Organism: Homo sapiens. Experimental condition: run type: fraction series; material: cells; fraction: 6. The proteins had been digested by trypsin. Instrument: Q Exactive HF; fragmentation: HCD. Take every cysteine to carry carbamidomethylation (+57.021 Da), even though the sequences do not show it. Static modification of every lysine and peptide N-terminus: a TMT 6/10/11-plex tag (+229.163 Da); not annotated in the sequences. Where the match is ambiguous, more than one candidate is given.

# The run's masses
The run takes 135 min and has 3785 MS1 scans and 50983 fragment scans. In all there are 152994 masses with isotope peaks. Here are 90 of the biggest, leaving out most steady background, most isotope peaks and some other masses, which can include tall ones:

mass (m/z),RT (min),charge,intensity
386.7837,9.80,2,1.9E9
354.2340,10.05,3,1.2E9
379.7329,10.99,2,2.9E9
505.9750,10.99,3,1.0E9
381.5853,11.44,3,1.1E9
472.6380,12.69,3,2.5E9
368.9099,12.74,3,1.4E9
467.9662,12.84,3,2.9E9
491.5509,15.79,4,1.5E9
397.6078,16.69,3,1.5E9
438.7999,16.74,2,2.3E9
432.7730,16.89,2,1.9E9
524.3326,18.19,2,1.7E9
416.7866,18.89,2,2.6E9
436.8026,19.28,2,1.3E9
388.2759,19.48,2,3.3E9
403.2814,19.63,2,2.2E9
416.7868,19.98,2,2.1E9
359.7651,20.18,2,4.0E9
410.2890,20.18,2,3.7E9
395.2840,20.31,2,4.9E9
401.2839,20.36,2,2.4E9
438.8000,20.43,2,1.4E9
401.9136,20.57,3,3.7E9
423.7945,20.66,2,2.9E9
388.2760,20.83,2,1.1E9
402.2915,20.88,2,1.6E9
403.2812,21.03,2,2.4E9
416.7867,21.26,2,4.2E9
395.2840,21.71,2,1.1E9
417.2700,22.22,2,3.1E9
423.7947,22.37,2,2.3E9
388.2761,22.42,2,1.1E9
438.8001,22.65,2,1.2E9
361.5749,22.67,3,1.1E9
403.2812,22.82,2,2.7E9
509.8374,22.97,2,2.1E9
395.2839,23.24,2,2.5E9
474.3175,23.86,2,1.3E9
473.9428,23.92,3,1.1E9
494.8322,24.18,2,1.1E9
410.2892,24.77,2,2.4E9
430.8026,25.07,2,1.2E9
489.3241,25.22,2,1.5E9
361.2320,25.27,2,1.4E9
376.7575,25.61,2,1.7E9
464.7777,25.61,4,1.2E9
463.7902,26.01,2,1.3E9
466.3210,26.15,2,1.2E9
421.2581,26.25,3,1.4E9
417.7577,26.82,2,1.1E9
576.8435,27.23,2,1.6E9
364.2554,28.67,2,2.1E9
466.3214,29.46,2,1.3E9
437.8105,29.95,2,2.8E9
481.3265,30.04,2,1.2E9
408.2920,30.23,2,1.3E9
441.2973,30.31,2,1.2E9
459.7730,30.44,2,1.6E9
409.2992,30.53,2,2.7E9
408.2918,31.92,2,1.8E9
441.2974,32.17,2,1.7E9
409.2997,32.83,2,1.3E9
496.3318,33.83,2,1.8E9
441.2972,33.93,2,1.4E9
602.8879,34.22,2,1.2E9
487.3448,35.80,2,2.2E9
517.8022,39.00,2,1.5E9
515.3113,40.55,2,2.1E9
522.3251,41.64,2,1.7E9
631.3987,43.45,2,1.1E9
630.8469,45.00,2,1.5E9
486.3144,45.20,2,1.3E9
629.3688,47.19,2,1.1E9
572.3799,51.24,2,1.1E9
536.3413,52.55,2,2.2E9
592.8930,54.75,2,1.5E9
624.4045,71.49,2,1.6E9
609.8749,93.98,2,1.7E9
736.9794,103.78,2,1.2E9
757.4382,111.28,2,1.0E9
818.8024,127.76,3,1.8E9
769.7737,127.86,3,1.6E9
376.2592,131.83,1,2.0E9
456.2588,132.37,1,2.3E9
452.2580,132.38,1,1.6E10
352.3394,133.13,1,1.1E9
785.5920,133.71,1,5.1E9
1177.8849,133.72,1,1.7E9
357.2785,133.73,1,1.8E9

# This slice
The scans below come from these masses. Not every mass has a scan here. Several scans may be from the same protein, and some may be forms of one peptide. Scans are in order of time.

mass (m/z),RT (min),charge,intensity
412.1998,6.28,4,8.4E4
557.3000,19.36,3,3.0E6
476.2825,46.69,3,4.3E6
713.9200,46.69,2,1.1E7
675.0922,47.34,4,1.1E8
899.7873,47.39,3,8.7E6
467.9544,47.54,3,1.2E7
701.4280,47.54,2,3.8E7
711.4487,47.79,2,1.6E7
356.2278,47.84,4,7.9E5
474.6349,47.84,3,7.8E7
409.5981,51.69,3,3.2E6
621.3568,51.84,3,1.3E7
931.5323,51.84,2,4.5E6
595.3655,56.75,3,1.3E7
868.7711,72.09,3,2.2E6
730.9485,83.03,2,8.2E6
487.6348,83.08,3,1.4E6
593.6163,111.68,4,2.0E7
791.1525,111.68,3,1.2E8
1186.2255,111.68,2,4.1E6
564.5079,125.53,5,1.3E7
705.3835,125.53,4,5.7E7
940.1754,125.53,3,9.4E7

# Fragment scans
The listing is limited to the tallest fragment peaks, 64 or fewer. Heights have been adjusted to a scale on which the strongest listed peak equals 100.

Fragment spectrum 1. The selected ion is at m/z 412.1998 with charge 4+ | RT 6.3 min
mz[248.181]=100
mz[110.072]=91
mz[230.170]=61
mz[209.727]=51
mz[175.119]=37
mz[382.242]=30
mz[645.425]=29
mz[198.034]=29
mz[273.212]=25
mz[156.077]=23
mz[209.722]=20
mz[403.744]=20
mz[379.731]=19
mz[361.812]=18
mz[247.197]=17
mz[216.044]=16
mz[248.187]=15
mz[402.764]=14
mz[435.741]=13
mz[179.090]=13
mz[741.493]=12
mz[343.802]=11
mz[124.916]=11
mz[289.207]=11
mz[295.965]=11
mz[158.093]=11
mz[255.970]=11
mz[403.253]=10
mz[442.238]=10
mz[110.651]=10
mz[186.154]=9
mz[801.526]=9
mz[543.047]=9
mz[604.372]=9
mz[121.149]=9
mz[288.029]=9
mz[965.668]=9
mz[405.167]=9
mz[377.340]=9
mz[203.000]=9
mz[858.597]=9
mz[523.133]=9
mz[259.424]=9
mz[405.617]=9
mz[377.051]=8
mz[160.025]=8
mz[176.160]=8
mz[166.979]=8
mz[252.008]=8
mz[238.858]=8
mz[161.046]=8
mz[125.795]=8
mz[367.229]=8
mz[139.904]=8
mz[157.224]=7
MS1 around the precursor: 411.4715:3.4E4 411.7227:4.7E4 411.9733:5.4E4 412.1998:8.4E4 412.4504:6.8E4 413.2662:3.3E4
Fragment annotation: no ion series assigned
Call: not identified

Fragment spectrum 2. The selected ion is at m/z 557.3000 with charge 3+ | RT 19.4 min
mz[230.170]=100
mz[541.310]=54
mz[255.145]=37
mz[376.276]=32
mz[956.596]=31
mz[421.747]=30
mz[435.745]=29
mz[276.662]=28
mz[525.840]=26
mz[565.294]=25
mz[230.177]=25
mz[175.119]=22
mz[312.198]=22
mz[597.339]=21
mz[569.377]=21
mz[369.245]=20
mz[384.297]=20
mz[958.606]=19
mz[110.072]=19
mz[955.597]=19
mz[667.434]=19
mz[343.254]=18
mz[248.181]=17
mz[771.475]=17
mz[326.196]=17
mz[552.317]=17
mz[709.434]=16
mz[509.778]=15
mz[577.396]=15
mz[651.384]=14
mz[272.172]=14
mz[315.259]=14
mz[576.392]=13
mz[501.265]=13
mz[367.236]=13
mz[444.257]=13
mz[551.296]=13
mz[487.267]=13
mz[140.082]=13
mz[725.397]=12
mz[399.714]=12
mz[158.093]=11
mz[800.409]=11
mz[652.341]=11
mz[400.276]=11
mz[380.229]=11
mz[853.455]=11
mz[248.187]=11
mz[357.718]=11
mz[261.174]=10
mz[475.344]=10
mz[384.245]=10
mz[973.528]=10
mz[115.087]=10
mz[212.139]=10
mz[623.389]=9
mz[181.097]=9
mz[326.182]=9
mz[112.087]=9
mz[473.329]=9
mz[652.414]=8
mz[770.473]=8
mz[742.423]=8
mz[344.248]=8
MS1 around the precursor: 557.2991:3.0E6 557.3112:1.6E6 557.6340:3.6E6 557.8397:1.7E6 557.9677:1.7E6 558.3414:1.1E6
Fragment annotation: 175.12 (y1 +R) | 272.17 (y2 +P) | 444.26 (y4 +TA) | 541.31 (y5 +P) | 800.41 (y7 +MQ) | 742.42 (b4) | 435.75 (b5++ +Q) | 501.27 (b6++ +M) | 565.29 (b7++ +Q) | 158.09 (y1-NH3) | 255.15 (y2-NH3) | 326.18 (y3-NH3) | 652.34 (y6-NH3) | 597.34 (b3-NH3) | 725.40 (b4-NH3) | 853.46 (b5-NH3) | 551.30 (prec-H2O+++) | 112.09 (imm R-NH3) | 230.17 (cleaved tag)
Call: RPMQQMQPTAPR - 99%
Source protein: RNA-binding protein 33 (RBM33, Q96EV2)

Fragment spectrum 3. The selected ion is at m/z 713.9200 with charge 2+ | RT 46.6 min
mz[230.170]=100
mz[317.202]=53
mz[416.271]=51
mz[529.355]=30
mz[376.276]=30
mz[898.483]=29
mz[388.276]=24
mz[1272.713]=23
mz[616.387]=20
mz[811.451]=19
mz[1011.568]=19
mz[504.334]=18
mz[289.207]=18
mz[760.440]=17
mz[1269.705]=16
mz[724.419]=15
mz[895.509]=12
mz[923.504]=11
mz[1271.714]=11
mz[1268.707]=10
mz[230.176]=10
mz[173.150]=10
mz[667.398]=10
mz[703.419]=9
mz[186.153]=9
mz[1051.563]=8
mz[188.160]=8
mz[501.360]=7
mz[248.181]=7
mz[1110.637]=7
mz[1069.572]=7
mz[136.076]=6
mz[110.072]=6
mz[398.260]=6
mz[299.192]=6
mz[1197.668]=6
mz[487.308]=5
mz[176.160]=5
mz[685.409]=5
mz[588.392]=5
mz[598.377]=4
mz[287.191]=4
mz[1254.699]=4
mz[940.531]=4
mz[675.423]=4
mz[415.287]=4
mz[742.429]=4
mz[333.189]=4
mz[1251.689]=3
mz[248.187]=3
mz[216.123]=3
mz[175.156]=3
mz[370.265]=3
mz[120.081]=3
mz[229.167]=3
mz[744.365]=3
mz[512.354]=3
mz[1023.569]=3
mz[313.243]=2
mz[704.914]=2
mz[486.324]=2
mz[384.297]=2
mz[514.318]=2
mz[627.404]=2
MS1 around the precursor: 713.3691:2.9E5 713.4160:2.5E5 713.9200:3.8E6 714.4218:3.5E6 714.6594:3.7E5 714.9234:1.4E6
Fragment annotation: 376.28 (y1 +K) | 504.33 (y2 +Q) | 667.40 (y3 +Y) | 724.42 (y4 +G) | 811.45 (y5 +S) | 898.48 (y6 +S) | 1011.57 (y7 +L) | 1110.64 (y8 +V) | 317.20 (b1 +S) | 416.27 (b2 +V) | 529.36 (b3 +L) | 616.39 (b4 +S) | 703.42 (b5 +S) | 760.44 (b6 +G) | 923.50 (b7 +Y) | 1051.56 (b8 +Q) | 486.32 (y2-H2O) | 487.31 (y2-NH3) | 398.26 (b2-H2O) | 598.38 (b4-H2O) | 685.41 (b5-H2O) | 742.43 (b6-H2O) | 289.21 (a1) | 388.28 (a2) | 501.36 (a3) | 588.39 (a4) | 675.42 (a5) | 895.51 (a7) | 1023.57 (a8) | 704.91 (prec-H2O++) | 136.08 (imm Y) | 230.17 (cleaved tag)
Call: SVLSSGYQK - 99%
Source protein: Torsin-1A-interacting protein 1 (TOR1AIP1, Q5JTV8)

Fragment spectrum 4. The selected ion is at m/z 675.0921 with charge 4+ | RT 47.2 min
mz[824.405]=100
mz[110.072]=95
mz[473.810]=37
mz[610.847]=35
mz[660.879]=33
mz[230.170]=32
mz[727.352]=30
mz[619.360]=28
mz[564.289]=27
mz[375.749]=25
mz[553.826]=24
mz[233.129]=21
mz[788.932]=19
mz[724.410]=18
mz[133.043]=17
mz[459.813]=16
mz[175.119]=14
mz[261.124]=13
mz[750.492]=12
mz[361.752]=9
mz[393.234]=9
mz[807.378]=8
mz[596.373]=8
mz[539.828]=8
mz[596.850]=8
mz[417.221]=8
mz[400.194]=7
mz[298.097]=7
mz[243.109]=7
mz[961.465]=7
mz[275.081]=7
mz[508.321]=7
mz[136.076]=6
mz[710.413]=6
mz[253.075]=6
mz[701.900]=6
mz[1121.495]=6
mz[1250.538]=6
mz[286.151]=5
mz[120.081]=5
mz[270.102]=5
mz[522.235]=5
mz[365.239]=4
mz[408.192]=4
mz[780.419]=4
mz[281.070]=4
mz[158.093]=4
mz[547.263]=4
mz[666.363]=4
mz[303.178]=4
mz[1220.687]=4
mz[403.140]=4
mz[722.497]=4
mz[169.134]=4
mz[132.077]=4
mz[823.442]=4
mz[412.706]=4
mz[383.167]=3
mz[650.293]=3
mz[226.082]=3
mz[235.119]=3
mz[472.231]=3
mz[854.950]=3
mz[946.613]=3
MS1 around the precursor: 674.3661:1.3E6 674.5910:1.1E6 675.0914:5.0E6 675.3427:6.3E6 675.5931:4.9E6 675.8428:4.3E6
Fragment annotation: 175.12 (y1 +R) | 303.18 (y2 +Q) | 417.22 (y3 +N) | 564.29 (y4 +F) | 727.35 (y5 +Y) | 824.41 (y6 +P) | 412.71 (y6++) | 961.47 (y7 +H) | 1121.50 (y8 +C) | 1250.54 (y9 +E) | 393.23 (b1 +Y) | 750.49 (b2 +K) | 375.75 (b2++) | 946.61 (b4 +PV) | 473.81 (b4++) | 553.83 (b5++ +C) | 1220.69 (b6 +N) | 610.85 (b6++) | 724.41 (b8++ +QV) | 788.93 (b9++ +E) | 158.09 (y1-NH3) | 286.15 (y2-NH3) | 400.19 (y3-NH3) | 547.26 (y4-NH3) | 807.38 (y6-NH3) | 666.36 (b7-NH3++) | 780.42 (b9-NH3++) | 365.24 (a1) | 722.50 (a2) | 233.13 (int(PY-CO)) | 235.12 (int(HP)) | 243.11 (int(NQ)) | 261.12 (int(PY)) | 270.10 (int(CH-CO)) | 275.08 (int(CN)) | 298.10 (int(CH)) | 403.14 (int(CNQ)) | 408.19 (int(PYF)) | 522.24 (int(PYFN)) | 650.29 (int(PYFNQ)) | 110.07 (imm H) | 120.08 (imm F) | 133.04 (imm C(cam)) | 136.08 (imm Y) | 230.17 (cleaved tag)
Call: YKPVCNQVECHPYFNQR - 99%
Source protein: Aldo-keto reductase family 1 member C1 (AKR1C1, Q04828) (or a close relative)

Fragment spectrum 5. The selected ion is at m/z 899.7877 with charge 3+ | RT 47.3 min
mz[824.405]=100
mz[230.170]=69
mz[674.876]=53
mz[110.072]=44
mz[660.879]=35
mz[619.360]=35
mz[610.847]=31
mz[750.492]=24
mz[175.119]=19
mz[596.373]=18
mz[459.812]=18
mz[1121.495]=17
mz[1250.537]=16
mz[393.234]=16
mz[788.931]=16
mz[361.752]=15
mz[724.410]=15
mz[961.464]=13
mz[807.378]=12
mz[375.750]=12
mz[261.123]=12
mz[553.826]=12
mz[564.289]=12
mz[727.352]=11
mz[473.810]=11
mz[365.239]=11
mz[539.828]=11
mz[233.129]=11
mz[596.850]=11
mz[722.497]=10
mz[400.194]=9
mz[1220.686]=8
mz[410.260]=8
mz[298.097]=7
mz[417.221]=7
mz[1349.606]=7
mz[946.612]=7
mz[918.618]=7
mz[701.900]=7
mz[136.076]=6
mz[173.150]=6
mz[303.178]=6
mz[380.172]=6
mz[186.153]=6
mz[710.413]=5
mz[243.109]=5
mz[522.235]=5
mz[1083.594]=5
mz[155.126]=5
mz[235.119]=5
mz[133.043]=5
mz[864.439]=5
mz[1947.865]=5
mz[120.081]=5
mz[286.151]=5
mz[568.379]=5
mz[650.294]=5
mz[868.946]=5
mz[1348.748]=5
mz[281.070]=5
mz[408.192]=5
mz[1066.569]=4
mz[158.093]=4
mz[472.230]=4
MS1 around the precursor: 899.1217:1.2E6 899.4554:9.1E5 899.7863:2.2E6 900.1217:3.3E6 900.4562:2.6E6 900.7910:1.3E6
The same neutral mass as scan 4, at another charge and at about the same time. Recurring here: scan 4's y2, y3, y4, y5, y6, y7, y8 and y9.
Fragment annotation: 175.12 (y1 +R) | 303.18 (y2 +Q) | 417.22 (y3 +N) | 564.29 (y4 +F) | 727.35 (y5 +Y) | 824.41 (y6 +P) | 961.46 (y7 +H) | 1121.50 (y8 +C) | 1250.54 (y9 +E) | 1349.61 (y10 +V) | 1947.87 (y15) | 393.23 (b1 +Y) | 750.49 (b2 +K) | 375.75 (b2++) | 946.61 (b4 +PV) | 473.81 (b4++) | 553.83 (b5++ +C) | 1220.69 (b6 +N) | 610.85 (b6++) | 1348.75 (b7 +Q) | 674.88 (b7++) | 724.41 (b8++ +V) | 788.93 (b9++ +E) | 868.95 (b10++ +C) | 158.09 (y1-NH3) | 286.15 (y2-NH3) | 400.19 (y3-NH3) | 807.38 (y6-NH3) | 365.24 (a1) | 722.50 (a2) | 918.62 (a4) | 233.13 (int(PY-CO)) | 235.12 (int(HP)) | 243.11 (int(NQ)) | 261.12 (int(PY)) | 298.10 (int(CH)) | 408.19 (int(PYF)) | 522.24 (int(PYFN)) | 650.29 (int(PYFNQ)) | 110.07 (imm H) | 120.08 (imm F) | 133.04 (imm C(cam)) | 136.08 (imm Y) | 230.17 (cleaved tag)
Call: YKPVCNQVECHPYFNQR - 99%
Source protein: Aldo-keto reductase family 1 member C1 (AKR1C1, Q04828) (or a close relative)

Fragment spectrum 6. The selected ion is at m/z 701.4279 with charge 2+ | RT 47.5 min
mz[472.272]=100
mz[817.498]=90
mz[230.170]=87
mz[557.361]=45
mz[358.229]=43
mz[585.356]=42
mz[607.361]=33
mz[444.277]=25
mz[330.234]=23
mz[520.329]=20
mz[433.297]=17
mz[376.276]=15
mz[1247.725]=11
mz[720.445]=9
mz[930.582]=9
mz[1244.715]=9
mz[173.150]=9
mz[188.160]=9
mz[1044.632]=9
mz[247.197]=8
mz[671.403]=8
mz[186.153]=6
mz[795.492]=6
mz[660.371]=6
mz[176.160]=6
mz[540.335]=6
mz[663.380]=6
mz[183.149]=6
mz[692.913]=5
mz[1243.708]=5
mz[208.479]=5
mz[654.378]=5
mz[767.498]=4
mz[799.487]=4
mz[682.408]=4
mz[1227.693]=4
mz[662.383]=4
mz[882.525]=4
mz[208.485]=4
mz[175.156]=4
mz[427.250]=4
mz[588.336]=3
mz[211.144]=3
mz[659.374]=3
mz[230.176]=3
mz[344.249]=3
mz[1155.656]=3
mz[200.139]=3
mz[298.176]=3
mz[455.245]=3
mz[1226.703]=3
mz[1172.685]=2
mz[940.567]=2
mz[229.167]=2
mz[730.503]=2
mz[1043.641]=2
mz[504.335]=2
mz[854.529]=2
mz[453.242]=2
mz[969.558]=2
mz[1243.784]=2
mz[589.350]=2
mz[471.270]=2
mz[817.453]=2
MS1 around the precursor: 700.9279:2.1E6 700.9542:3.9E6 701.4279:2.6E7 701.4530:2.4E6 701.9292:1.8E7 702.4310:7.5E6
Fragment annotation: 376.28 (y1 +K) | 433.30 (y2 +G) | 520.33 (y3 +S) | 607.36 (y4 +S) | 720.45 (y5 +L) | 817.50 (y6 +P) | 930.58 (y7 +L) | 1044.63 (y8 +N) | 358.23 (b1 +Q) | 472.27 (b2 +N) | 585.36 (b3 +L) | 682.41 (b4 +P) | 795.49 (b5 +L) | 882.53 (b6 +S) | 969.56 (b7 +S) | 589.35 (y4-H2O) | 799.49 (y6-H2O) | 455.25 (b2-NH3) | 330.23 (a1) | 444.28 (a2) | 557.36 (a3) | 767.50 (a5) | 854.53 (a6) | 692.91 (prec-NH3++) | 183.15 (int(LP-CO)) | 211.14 (int(LP)) | 298.18 (int(PLS)) | 230.17 (cleaved tag)
Call: QNLPLSSGK - 99%
Source protein: 3-mercaptopyruvate sulfurtransferase (MPST, P25325)

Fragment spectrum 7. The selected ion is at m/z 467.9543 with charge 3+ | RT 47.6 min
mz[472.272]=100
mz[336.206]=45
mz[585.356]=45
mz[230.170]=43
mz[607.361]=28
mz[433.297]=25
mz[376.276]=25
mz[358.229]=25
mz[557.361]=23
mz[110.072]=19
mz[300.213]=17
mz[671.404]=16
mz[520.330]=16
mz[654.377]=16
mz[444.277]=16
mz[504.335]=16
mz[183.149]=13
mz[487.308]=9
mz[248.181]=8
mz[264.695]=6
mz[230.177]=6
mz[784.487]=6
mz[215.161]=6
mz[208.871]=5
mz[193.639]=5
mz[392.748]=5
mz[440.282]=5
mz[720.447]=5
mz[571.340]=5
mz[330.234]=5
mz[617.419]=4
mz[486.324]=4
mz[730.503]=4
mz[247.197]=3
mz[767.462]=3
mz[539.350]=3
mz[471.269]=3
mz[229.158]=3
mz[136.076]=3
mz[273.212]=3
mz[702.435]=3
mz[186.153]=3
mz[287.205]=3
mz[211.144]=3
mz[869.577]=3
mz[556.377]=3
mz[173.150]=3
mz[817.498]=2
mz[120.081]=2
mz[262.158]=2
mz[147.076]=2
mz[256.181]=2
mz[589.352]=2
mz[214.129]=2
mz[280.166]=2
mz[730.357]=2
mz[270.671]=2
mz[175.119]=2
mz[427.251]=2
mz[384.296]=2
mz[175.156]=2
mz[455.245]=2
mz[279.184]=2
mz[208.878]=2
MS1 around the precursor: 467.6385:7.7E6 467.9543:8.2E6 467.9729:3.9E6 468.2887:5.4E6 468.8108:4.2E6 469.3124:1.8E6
Same neutral mass as scan 6, in a different charge state and at about the same time. Recurring here: scan 6's b2, b3, y1, y2, y3, y4, y5 and y6.
Fragment annotation: 376.28 (y1 +K) | 433.30 (y2 +G) | 520.33 (y3 +S) | 607.36 (y4 +S) | 720.45 (y5 +L) | 817.50 (y6 +P) | 358.23 (b1 +Q) | 472.27 (b2 +N) | 585.36 (b3 +L) | 589.35 (y4-H2O) | 702.44 (y5-H2O) | 455.25 (b2-NH3) | 330.23 (a1) | 444.28 (a2) | 557.36 (a3) | 183.15 (int(LP-CO)) | 211.14 (int(LP)) | 230.17 (cleaved tag)
Call: QNLPLSSGK - 99%
Source protein: 3-mercaptopyruvate sulfurtransferase (MPST, P25325)
Probably co-isolated: RAVDLIQK, 3+, precursor 467.64. Ions: 504.34 (y2) | 556.38 (b3) | 617.42 (y3) | 671.40 (b4) | 730.50 (y4) | 784.49 (b5)

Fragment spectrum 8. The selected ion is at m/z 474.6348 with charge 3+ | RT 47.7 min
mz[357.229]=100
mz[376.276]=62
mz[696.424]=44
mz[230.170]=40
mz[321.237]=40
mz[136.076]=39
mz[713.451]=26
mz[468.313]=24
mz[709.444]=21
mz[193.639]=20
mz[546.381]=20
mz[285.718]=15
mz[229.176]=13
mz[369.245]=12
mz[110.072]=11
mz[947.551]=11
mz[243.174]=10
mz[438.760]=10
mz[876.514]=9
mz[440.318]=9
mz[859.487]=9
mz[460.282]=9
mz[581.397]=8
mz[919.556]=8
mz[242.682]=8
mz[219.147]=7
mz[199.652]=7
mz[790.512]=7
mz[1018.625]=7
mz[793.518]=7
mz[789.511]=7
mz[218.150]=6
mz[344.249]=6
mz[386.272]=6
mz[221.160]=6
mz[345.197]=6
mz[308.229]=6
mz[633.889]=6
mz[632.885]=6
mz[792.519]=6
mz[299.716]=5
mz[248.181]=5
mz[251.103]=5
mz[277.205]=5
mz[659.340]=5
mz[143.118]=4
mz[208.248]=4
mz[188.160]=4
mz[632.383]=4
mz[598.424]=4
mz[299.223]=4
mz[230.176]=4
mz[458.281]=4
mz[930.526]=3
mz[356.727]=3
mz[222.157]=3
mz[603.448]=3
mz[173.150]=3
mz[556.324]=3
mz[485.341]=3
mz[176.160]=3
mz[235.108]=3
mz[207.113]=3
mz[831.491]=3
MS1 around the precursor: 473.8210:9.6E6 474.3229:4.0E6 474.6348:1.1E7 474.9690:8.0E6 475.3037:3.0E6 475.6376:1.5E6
Fragment annotation: 376.28 (y1 +K) | 546.38 (y3 +AV) | 709.44 (y4 +Y) | 386.27 (b1 +R) | 193.64 (b1++) | 485.34 (b2 +V) | 243.17 (b2++) | 598.42 (b3 +I) | 299.72 (b3++) | 713.45 (b4 +D) | 357.23 (b4++) | 876.51 (b5 +Y) | 438.76 (b5++) | 947.55 (b6 +A) | 468.31 (b2-NH3) | 581.40 (b3-NH3) | 696.42 (b4-NH3) | 859.49 (b5-NH3) | 930.53 (b6-NH3) | 919.56 (a6) | 207.11 (int(YA-CO)) | 235.11 (int(YA)) | 136.08 (imm Y) | 230.17 (cleaved tag)
Call: RVIDYAVK - 99%
Source protein: Electron transfer flavoprotein subunit beta (ETFB, P38117)

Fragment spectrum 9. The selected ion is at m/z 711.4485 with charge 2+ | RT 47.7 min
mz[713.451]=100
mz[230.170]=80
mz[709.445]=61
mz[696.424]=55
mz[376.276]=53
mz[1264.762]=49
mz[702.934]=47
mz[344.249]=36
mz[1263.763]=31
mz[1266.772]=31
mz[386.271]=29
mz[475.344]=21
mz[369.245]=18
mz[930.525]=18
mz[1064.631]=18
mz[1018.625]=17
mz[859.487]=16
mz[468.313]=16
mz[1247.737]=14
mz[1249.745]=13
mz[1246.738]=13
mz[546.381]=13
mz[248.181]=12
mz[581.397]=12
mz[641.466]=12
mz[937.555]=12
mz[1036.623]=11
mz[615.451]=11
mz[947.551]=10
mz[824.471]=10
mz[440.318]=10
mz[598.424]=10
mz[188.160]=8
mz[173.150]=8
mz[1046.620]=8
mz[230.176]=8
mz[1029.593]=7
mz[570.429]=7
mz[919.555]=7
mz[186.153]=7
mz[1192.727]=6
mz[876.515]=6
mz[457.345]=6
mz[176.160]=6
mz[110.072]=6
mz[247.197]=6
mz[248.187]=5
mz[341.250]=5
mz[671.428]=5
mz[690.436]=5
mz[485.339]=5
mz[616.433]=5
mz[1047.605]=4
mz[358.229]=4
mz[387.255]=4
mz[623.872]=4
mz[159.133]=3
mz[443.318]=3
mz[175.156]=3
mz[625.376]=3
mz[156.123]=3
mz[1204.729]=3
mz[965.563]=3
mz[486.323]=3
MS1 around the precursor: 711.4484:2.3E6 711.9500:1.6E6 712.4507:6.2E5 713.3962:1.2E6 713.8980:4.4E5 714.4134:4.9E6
Same neutral mass as scan 8, at another charge and at about the same time. Shared peaks include scan 8's b2, b3, b4, b5, b6, y1, y3 and y4.
Fragment annotation: 376.28 (y1 +K) | 475.34 (y2 +V) | 546.38 (y3 +A) | 709.45 (y4 +Y) | 824.47 (y5 +D) | 937.56 (y6 +I) | 1036.62 (y7 +V) | 386.27 (b1 +R) | 485.34 (b2 +V) | 598.42 (b3 +I) | 713.45 (b4 +D) | 876.52 (b5 +Y) | 947.55 (b6 +A) | 1046.62 (b7 +V) | 468.31 (b2-NH3) | 581.40 (b3-NH3) | 696.42 (b4-NH3) | 859.49 (b5-NH3) | 930.53 (b6-NH3) | 1029.59 (b7-NH3) | 457.35 (a2) | 570.43 (a3) | 919.56 (a6) | 1018.63 (a7) | 702.93 (prec-NH3++) | 230.17 (cleaved tag)
Call: RVIDYAVK - 99%
Source protein: Electron transfer flavoprotein subunit beta (ETFB, P38117)

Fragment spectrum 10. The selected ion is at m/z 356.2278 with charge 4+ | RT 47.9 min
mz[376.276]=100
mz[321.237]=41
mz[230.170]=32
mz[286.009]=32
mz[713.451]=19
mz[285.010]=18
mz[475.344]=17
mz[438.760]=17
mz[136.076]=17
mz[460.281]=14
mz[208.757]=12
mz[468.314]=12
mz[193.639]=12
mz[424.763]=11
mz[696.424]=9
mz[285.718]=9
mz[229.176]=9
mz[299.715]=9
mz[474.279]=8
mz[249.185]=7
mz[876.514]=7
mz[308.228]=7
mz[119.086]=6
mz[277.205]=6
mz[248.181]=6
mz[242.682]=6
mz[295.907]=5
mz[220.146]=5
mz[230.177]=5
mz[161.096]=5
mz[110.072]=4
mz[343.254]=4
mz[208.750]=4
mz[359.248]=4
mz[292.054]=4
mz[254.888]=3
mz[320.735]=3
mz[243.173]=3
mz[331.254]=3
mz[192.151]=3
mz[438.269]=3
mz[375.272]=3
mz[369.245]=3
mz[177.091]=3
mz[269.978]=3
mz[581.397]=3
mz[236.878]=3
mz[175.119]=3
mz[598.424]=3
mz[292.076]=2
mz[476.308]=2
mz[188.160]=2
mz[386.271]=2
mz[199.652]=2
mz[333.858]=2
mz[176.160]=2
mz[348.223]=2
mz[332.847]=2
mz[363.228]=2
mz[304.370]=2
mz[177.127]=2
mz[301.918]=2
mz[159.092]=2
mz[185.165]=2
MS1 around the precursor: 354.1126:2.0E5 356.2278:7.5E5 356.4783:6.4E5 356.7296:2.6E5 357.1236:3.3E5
Same neutral mass as scan 9, in a different charge state and at about the same time. Recurring here: scan 9's b1, b3, b4, b5, y1 and y2.
Fragment annotation: 376.28 (y1 +K) | 475.34 (y2 +V) | 386.27 (b1 +R) | 193.64 (b1++) | 243.17 (b2++ +V) | 598.42 (b3 +I) | 299.72 (b3++) | 713.45 (b4 +D) | 876.51 (b5 +Y) | 438.76 (b5++) | 474.28 (b6++ +A) | 359.25 (y1-NH3) | 460.28 (y6-H2O++) | 468.31 (b2-NH3) | 581.40 (b3-NH3) | 696.42 (b4-NH3) | 348.22 (b4-H2O++) | 136.08 (imm Y) | 230.17 (cleaved tag)
Call: RVIDYAVK - 99%
Source protein: Electron transfer flavoprotein subunit beta (ETFB, P38117)

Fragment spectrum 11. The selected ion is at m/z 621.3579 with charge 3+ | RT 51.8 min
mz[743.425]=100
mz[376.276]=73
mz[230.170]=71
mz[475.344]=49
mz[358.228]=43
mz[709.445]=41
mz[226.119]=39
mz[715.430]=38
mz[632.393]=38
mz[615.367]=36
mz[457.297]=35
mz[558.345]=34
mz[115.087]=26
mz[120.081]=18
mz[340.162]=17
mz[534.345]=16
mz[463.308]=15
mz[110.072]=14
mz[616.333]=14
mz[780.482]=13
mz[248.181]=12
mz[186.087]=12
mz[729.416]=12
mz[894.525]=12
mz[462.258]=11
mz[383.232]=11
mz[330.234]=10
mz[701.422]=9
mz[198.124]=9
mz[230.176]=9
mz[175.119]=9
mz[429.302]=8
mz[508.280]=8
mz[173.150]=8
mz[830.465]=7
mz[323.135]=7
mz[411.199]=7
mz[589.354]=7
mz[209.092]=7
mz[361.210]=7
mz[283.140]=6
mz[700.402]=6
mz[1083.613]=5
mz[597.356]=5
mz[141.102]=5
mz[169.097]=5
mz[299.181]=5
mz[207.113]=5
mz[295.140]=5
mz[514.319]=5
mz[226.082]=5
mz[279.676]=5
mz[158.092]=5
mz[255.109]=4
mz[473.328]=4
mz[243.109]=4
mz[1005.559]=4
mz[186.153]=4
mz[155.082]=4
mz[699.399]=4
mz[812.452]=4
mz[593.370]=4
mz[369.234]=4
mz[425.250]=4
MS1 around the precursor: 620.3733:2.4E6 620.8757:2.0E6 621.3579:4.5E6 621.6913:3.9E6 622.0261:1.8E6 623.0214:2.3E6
Fragment annotation: 376.28 (y1 +K) | 475.34 (y2 +V) | 709.45 (y4 +SF) | 780.48 (y5 +A) | 894.53 (y6 +N) | 358.23 (b1 +Q) | 457.30 (b2 +V) | 558.35 (b3 +T) | 615.37 (b4 +G) | 743.43 (b5 +Q) | 1005.56 (y7-NH3) | 597.36 (b4-H2O) | 330.23 (a1) | 429.30 (a2) | 715.43 (a5) | 158.09 (int(GQ-CO)) | 186.09 (int(GQ)) | 198.12 (int(QP-CO)) | 226.12 (int(QP)) | 243.11 (int(QN)) | 283.14 (int(GQP)) | 340.16 (int(PQN)) | 411.20 (int(GQPQ)) | 120.08 (imm F) | 230.17 (cleaved tag)
Call: QVTGQPQNASFVK - 99%
Source protein: Torsin-1A-interacting protein 1 (TOR1AIP1, Q5JTV8)

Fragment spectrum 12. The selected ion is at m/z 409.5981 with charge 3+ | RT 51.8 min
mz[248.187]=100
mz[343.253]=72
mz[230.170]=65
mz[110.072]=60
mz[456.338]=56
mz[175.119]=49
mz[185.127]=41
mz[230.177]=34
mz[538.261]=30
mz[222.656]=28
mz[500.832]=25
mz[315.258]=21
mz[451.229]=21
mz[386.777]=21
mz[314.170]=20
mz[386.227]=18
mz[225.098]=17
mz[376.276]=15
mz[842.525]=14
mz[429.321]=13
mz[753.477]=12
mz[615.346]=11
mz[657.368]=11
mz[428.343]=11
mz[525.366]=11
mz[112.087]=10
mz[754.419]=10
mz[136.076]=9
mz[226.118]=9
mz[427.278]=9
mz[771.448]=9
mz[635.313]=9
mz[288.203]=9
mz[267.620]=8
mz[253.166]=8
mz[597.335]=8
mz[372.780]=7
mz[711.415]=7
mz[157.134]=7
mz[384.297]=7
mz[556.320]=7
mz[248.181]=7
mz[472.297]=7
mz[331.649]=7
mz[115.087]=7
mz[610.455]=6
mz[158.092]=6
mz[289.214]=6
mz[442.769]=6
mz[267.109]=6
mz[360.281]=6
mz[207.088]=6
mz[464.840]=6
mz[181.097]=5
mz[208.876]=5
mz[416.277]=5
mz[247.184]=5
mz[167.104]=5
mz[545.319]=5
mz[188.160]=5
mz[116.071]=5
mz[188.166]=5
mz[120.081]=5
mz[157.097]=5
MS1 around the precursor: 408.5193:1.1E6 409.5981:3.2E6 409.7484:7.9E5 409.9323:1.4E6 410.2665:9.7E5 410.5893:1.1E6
Fragment annotation: 175.12 (y1 +R) | 222.66 (y3++ +LR) | 771.45 (y6 +PTE) | 386.23 (y6++) | 442.77 (y7++ +I) | 343.25 (b1 +L) | 456.34 (b2 +I) | 158.09 (y1-NH3) | 427.28 (y3-NH3) | 556.32 (y4-NH3) | 657.37 (y5-NH3) | 754.42 (y6-NH3) | 315.26 (a1) | 428.34 (a2) | 597.34 (int(PTELR)) | 112.09 (imm R-NH3) | 230.17 (cleaved tag)
Call: LIPTELRR - 99%
Source protein: U3 small nucleolar ribonucleoprotein protein IMP4 (IMP4, Q96G21)

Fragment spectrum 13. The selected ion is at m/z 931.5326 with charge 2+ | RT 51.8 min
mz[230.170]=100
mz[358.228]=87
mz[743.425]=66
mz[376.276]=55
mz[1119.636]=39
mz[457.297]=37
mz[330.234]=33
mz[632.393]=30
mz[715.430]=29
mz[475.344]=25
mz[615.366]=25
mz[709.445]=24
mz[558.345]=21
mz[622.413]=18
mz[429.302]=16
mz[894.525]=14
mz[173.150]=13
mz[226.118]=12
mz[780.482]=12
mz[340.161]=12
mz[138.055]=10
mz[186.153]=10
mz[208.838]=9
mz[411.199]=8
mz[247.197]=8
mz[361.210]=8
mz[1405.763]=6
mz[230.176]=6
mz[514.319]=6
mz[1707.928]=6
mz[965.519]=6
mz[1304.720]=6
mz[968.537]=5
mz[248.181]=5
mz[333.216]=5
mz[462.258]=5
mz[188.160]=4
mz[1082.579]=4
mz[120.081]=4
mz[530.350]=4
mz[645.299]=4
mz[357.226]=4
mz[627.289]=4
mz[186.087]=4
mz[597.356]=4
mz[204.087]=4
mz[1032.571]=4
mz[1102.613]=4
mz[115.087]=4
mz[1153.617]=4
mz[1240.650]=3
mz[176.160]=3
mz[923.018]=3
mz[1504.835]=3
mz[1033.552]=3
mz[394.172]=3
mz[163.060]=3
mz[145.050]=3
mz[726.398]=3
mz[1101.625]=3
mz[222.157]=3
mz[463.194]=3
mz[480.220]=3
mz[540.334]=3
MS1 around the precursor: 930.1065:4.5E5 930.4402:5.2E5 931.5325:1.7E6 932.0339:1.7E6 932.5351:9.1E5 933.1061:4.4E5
Same neutral mass as scan 11, at another charge and at about the same time. Shared peaks include that scan's b3, b4, b5, y1, y2, y4, y5 and y6.
Fragment annotation: 376.28 (y1 +K) | 475.34 (y2 +V) | 622.41 (y3 +F) | 709.45 (y4 +S) | 780.48 (y5 +A) | 894.53 (y6 +N) | 1119.64 (y8 +PQ) | 1304.72 (y10 +GQ) | 1405.76 (y11 +T) | 1504.84 (y12 +V) | 358.23 (b1 +Q) | 457.30 (b2 +V) | 558.35 (b3 +T) | 615.37 (b4 +G) | 743.43 (b5 +Q) | 968.54 (b7 +PQ) | 1082.58 (b8 +N) | 1153.62 (b9 +A) | 1240.65 (b10 +S) | 1101.63 (y8-H2O) | 1102.61 (y8-NH3) | 540.33 (b3-H2O) | 597.36 (b4-H2O) | 726.40 (b5-NH3) | 330.23 (a1) | 429.30 (a2) | 530.35 (a3) | 715.43 (a5) | 923.02 (prec-NH3++) | 186.09 (int(GQ)) | 226.12 (int(QP)) | 340.16 (int(PQN)) | 411.20 (int(GQPQ)) | 645.30 (int(PQNASF)) | 120.08 (imm F) | 230.17 (cleaved tag)
Call: QVTGQPQNASFVK - 99%
Source protein: Torsin-1A-interacting protein 1 (TOR1AIP1, Q5JTV8)

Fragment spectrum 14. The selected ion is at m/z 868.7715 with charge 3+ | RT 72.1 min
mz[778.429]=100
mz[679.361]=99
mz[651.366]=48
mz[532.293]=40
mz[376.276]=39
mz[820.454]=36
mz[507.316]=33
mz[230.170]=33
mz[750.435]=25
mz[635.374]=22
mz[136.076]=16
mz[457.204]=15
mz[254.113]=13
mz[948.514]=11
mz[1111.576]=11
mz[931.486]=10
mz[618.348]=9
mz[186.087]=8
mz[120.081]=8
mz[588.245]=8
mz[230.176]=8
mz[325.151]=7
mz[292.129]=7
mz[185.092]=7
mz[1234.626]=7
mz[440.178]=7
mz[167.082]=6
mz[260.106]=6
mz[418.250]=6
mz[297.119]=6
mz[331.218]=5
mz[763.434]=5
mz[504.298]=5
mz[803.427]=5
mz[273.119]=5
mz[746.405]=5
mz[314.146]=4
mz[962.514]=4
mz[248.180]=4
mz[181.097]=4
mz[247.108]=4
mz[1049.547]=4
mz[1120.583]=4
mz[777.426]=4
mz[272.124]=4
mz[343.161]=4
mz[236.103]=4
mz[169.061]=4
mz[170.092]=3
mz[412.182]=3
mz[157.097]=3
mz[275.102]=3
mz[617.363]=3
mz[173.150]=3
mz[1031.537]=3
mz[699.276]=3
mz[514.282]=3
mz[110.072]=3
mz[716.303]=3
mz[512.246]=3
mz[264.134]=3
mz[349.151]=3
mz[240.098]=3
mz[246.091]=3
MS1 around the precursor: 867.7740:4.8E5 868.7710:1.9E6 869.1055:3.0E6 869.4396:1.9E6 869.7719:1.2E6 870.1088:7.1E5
Fragment annotation: 376.28 (y1 +K) | 507.32 (y2 +M) | 635.37 (y3 +Q) | 763.43 (y4 +Q) | 820.45 (y5 +G) | 948.51 (y6 +Q) | 1111.58 (y7 +Y) | 331.22 (b1 +T) | 418.25 (b2 +S) | 532.29 (b3 +N) | 679.36 (b4 +F) | 778.43 (b5 +V) | 962.51 (b7 +PS) | 1049.55 (b8 +S) | 1120.58 (b9 +A) | 1234.63 (b10 +N) | 617.36 (y3-H2O) | 618.35 (y3-NH3) | 746.41 (y4-NH3) | 803.43 (y5-NH3) | 931.49 (y6-NH3) | 514.28 (b3-H2O) | 1031.54 (b8-H2O) | 504.30 (a3) | 651.37 (a4) | 750.44 (a5) | 157.10 (int(PS-CO)) | 167.08 (int(PS-H2O)) | 185.09 (int(PS)) | 186.09 (int(AN)) | 246.09 (int(NM)) | 254.11 (int(PSS-H2O)) | 260.11 (int(MQ)) | 264.13 (int(QY-CO)) | 272.12 (int(PSS)) | 273.12 (int(SAN)) | 292.13 (int(QY)) | 314.15 (int(QGQ)) | 343.16 (int(PSSA)) | 349.15 (int(SNF)) | 457.20 (int(PSSAN)) | 588.25 (int(PSSANM)) | 120.08 (imm F) | 136.08 (imm Y) | 230.17 (cleaved tag)
Call: TSNFVPSSANMQYQGQQMK - 99%
Source protein: RNA-binding protein 33 (RBM33, Q96EV2)

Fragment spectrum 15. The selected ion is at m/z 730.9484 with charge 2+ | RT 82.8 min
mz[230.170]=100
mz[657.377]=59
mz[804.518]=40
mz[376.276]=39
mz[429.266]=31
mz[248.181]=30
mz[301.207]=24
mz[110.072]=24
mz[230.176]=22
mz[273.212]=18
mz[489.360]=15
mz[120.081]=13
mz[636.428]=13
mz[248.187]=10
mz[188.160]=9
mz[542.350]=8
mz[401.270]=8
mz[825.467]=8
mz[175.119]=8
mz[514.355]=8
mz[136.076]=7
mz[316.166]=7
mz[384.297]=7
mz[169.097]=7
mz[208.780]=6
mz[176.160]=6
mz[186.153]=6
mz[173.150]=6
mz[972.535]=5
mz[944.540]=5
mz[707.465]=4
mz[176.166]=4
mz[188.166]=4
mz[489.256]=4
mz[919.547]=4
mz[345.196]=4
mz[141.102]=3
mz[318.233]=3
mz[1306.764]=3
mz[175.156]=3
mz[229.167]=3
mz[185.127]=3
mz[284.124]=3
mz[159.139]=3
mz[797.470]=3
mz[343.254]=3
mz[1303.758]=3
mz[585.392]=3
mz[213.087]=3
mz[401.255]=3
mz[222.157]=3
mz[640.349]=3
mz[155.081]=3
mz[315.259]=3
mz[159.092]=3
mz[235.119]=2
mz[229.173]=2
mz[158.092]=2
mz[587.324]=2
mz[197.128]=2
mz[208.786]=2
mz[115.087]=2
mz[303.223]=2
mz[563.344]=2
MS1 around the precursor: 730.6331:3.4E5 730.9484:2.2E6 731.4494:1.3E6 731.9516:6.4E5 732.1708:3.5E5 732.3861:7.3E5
Fragment annotation: 376.28 (y1 +K) | 489.36 (y2 +I) | 636.43 (y3 +F) | 707.47 (y4 +A) | 804.52 (y5 +P) | 919.55 (y6 +D) | 301.21 (b1 +A) | 429.27 (b2 +Q) | 542.35 (b3 +L) | 657.38 (b4 +D) | 825.47 (b6 +PA) | 972.54 (b7 +F) | 640.35 (b4-NH3) | 273.21 (a1) | 401.27 (a2) | 514.36 (a3) | 797.47 (a6) | 944.54 (a7) | 141.10 (int(PA-CO)) | 169.10 (int(PA)) | 213.09 (int(DP)) | 284.12 (int(DPA)) | 316.17 (int(PAF)) | 120.08 (imm F) | 230.17 (cleaved tag)
Call: AQLDPAFIK - 99%
Source protein: 3-mercaptopyruvate sulfurtransferase (MPST, P25325)

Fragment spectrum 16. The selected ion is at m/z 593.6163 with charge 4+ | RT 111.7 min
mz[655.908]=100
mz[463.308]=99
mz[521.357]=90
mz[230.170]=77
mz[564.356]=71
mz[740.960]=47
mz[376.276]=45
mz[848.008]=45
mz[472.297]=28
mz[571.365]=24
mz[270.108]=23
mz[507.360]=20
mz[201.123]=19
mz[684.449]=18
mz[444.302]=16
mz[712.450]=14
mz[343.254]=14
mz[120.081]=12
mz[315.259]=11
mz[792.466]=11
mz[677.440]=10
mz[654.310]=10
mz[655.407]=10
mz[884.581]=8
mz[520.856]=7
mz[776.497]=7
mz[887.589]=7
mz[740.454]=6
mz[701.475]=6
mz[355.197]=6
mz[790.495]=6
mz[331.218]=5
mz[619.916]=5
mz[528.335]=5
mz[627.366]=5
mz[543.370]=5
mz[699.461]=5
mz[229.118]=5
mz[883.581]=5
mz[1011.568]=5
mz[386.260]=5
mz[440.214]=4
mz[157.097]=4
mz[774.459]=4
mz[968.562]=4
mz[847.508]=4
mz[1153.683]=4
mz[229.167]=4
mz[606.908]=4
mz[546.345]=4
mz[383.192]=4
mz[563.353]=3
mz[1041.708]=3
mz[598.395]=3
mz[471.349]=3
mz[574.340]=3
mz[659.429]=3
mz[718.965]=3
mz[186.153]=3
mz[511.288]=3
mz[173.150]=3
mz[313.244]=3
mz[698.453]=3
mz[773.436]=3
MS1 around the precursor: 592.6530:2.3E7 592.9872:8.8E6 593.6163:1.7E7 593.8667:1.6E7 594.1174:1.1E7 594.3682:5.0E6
Fragment annotation: 376.28 (y1 +K) | 463.31 (y2 +S) | 564.36 (y3 +T) | 677.44 (y4 +L) | 792.47 (y5 +D) | 343.25 (b1 +I) | 472.30 (b2 +E) | 571.37 (b3 +V) | 684.45 (b4 +I) | 1041.71 (b5 +K) | 521.36 (b5++) | 598.40 (b7++ +PG) | 655.91 (b8++ +D) | 712.45 (b9++ +L) | 740.96 (b10++ +G) | 790.50 (b11++ +V) | 848.01 (b12++ +D) | 546.35 (y3-H2O) | 659.43 (y4-H2O) | 774.46 (y5-H2O) | 315.26 (a1) | 444.30 (a2) | 543.37 (a3) | 157.10 (int(GV)) | 201.12 (int(EV-CO)) | 229.12 (int(EV)) | 270.11 (int(PGD)) | 383.19 (int(PGDL)) | 440.21 (int(PGDLG)) | 471.35 (int(IK)) | 627.37 (int(KPGD)) | 699.46 (int(EVIK)) | 230.17 (cleaved tag)
Call: IEVIKPGDLGVDLTSK - 99%
Source protein: Electron transfer flavoprotein subunit beta (ETFB, P38117)

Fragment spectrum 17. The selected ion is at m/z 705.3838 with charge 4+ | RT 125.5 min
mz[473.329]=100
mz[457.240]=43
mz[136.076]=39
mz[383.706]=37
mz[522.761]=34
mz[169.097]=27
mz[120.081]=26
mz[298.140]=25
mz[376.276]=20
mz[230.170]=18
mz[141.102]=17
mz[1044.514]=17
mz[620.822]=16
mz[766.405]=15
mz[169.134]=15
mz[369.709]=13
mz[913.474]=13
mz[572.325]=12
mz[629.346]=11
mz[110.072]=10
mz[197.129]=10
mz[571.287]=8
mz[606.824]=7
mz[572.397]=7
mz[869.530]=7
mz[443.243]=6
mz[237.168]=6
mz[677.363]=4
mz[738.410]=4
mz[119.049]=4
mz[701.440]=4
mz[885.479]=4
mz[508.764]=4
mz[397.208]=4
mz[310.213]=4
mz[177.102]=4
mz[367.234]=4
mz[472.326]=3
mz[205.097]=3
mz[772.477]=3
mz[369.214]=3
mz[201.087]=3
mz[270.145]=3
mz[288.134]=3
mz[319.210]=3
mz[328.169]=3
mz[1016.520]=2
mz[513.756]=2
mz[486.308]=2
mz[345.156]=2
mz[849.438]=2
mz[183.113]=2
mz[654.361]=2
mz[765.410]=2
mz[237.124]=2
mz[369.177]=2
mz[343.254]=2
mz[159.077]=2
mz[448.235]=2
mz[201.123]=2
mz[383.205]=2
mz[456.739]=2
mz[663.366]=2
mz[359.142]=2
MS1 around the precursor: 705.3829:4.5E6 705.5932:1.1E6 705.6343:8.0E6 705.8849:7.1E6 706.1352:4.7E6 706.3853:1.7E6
Fragment annotation: 376.28 (y1 +K) | 473.33 (y2 +P) | 237.17 (y2++) | 572.40 (y3 +V) | 701.44 (y4 +E) | 772.48 (y5 +A) | 869.53 (y6 +P) | 343.25 (b1 +L) | 572.33 (b3 +ND) | 629.35 (b4 +G) | 766.41 (b5 +H) | 383.71 (b5++) | 913.47 (b6 +F) | 457.24 (b6++) | 1044.51 (b7 +M) | 522.76 (b7++) | 571.29 (b8++ +P) | 620.82 (b9++ +V) | 677.36 (b10++ +L) | 448.24 (b6-H2O++) | 513.76 (b7-H2O++) | 849.44 (b14-H2O++) | 738.41 (a5) | 885.48 (a6) | 1016.52 (a7) | 141.10 (int(AP-CO)) | 159.08 (int(GT)) | 169.10 (int(AP)) | 169.13 (int(PV-CO)) | 177.10 (int(GF-CO)) | 197.13 (int(PV)) | 201.09 (int(AE)) | 205.10 (int(GF)) | 298.14 (int(PAE)) | 310.21 (int(PVL)) | 328.17 (int(MPV)) | 367.23 (int(PVLG)) | 369.18 (int(APAE)) | 397.21 (int(PAEV)) | 110.07 (imm H) | 120.08 (imm F) | 136.08 (imm Y) | 230.17 (cleaved tag)
Call: LNDGHFMPVLGFGTYAPAEVPK - 99%
Source protein: Aldo-keto reductase family 1 member C1 (AKR1C1, Q04828) (or a close relative)

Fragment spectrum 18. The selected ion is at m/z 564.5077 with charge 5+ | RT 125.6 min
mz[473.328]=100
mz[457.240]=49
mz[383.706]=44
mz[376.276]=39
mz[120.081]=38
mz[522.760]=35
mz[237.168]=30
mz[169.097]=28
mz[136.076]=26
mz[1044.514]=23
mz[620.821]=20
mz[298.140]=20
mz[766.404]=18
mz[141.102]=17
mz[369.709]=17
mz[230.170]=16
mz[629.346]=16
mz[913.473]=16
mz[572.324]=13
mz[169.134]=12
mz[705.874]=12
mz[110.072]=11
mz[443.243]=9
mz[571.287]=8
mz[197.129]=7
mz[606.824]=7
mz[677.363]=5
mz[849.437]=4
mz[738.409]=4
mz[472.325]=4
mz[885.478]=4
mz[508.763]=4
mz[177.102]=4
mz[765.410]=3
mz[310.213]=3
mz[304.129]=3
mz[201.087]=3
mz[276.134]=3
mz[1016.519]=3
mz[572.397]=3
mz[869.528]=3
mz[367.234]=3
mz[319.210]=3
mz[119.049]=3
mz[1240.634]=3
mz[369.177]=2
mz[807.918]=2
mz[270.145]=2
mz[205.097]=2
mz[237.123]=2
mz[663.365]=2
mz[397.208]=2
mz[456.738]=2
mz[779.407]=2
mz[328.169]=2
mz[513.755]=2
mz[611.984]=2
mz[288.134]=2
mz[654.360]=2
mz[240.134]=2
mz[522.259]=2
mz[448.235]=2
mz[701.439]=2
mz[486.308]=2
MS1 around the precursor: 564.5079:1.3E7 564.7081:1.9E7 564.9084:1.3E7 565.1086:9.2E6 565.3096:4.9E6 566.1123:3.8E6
The same neutral mass as scan 17, at another charge and at about the same time. Shared peaks include that scan's b9++, b10++, y1, y2, y2++, y3, y4 and y6.
Fragment annotation: 376.28 (y1 +K) | 473.33 (y2 +P) | 237.17 (y2++) | 572.40 (y3 +V) | 701.44 (y4 +E) | 869.53 (y6 +PA) | 572.32 (b3 +LND) | 629.35 (b4 +G) | 766.40 (b5 +H) | 383.71 (b5++) | 913.47 (b6 +F) | 457.24 (b6++) | 1044.51 (b7 +M) | 522.76 (b7++) | 571.29 (b8++ +P) | 1240.63 (b9 +V) | 620.82 (b9++) | 677.36 (b10++ +L) | 705.87 (b11++ +G) | 779.41 (b12++ +F) | 807.92 (b13++ +G) | 448.24 (b6-H2O++) | 513.76 (b7-H2O++) | 849.44 (b14-H2O++) | 738.41 (a5) | 885.48 (a6) | 1016.52 (a7) | 141.10 (int(AP-CO)) | 169.10 (int(AP)) | 169.13 (int(PV-CO)) | 177.10 (int(GF-CO)) | 197.13 (int(PV)) | 201.09 (int(AE)) | 205.10 (int(GF)) | 240.13 (int(APA)) | 298.14 (int(PAE)) | 310.21 (int(PVL)) | 328.17 (int(MPV)) | 367.23 (int(PVLG)) | 369.18 (int(APAE)) | 397.21 (int(PAEV)) | 110.07 (imm H) | 120.08 (imm F) | 136.08 (imm Y) | 230.17 (cleaved tag)
Call: LNDGHFMPVLGFGTYAPAEVPK - 99%
Source protein: Aldo-keto reductase family 1 member C1 (AKR1C1, Q04828) (or a close relative)

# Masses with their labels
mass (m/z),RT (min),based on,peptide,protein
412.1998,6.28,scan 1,no label,-
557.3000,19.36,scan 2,RPMQQMQPTAPR,RBM33
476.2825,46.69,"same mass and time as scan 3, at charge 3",SVLSSGYQK,TOR1AIP1
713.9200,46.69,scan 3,SVLSSGYQK,TOR1AIP1
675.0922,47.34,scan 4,YKPVCNQVECHPYFNQR,AKR1C1 (or a close relative)
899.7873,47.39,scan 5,YKPVCNQVECHPYFNQR,AKR1C1 (or a close relative)
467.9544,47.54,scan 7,QNLPLSSGK,MPST
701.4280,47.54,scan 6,QNLPLSSGK,MPST
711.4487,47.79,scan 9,RVIDYAVK,ETFB
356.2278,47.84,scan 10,RVIDYAVK,ETFB
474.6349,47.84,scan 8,RVIDYAVK,ETFB
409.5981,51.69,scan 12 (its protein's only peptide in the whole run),LIPTELRR,IMP4 (rests on one peptide)
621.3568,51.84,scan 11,QVTGQPQNASFVK,TOR1AIP1
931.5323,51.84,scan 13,QVTGQPQNASFVK,TOR1AIP1
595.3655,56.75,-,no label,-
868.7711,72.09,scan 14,TSNFVPSSANMQYQGQQMK,RBM33
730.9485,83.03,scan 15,AQLDPAFIK,MPST
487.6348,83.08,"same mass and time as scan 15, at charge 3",AQLDPAFIK,MPST
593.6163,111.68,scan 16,IEVIKPGDLGVDLTSK,ETFB
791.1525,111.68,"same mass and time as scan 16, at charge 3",IEVIKPGDLGVDLTSK,ETFB
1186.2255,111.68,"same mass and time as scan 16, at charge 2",IEVIKPGDLGVDLTSK,ETFB
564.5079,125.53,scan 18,LNDGHFMPVLGFGTYAPAEVPK,AKR1C1 (or a close relative)
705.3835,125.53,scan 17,LNDGHFMPVLGFGTYAPAEVPK,AKR1C1 (or a close relative)
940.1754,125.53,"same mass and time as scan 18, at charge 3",LNDGHFMPVLGFGTYAPAEVPK,AKR1C1 (or a close relative)

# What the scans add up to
- Scans 2 and 14: 2 peptides of RNA-binding protein 33 (RBM33, Q96EV2). These scans cover residues 693-704 and 890-908 of its 1170 residues.
- Scans 3, 11 and 13: 2 peptides of Torsin-1A-interacting protein 1 (TOR1AIP1, Q5JTV8). These scans cover residues 277-285 and 322-334 of its 583 residues.
- Scans 4, 5, 17 and 18: 2 peptides of Aldo-keto reductase family 1 member C1 (AKR1C1, Q04828). These scans cover residues 10-31 and 184-200 of its 323 residues. Each could also come from a close relative.
- Scans 6, 7 and 15: 2 peptides of 3-mercaptopyruvate sulfurtransferase (MPST, P25325). These scans cover residues 138-146 and 156-164 of its 297 residues.
- Scans 8, 9, 10 and 16: 2 peptides of Electron transfer flavoprotein subunit beta (ETFB, P38117). These scans cover residues 12-19 and 206-221 of its 255 residues.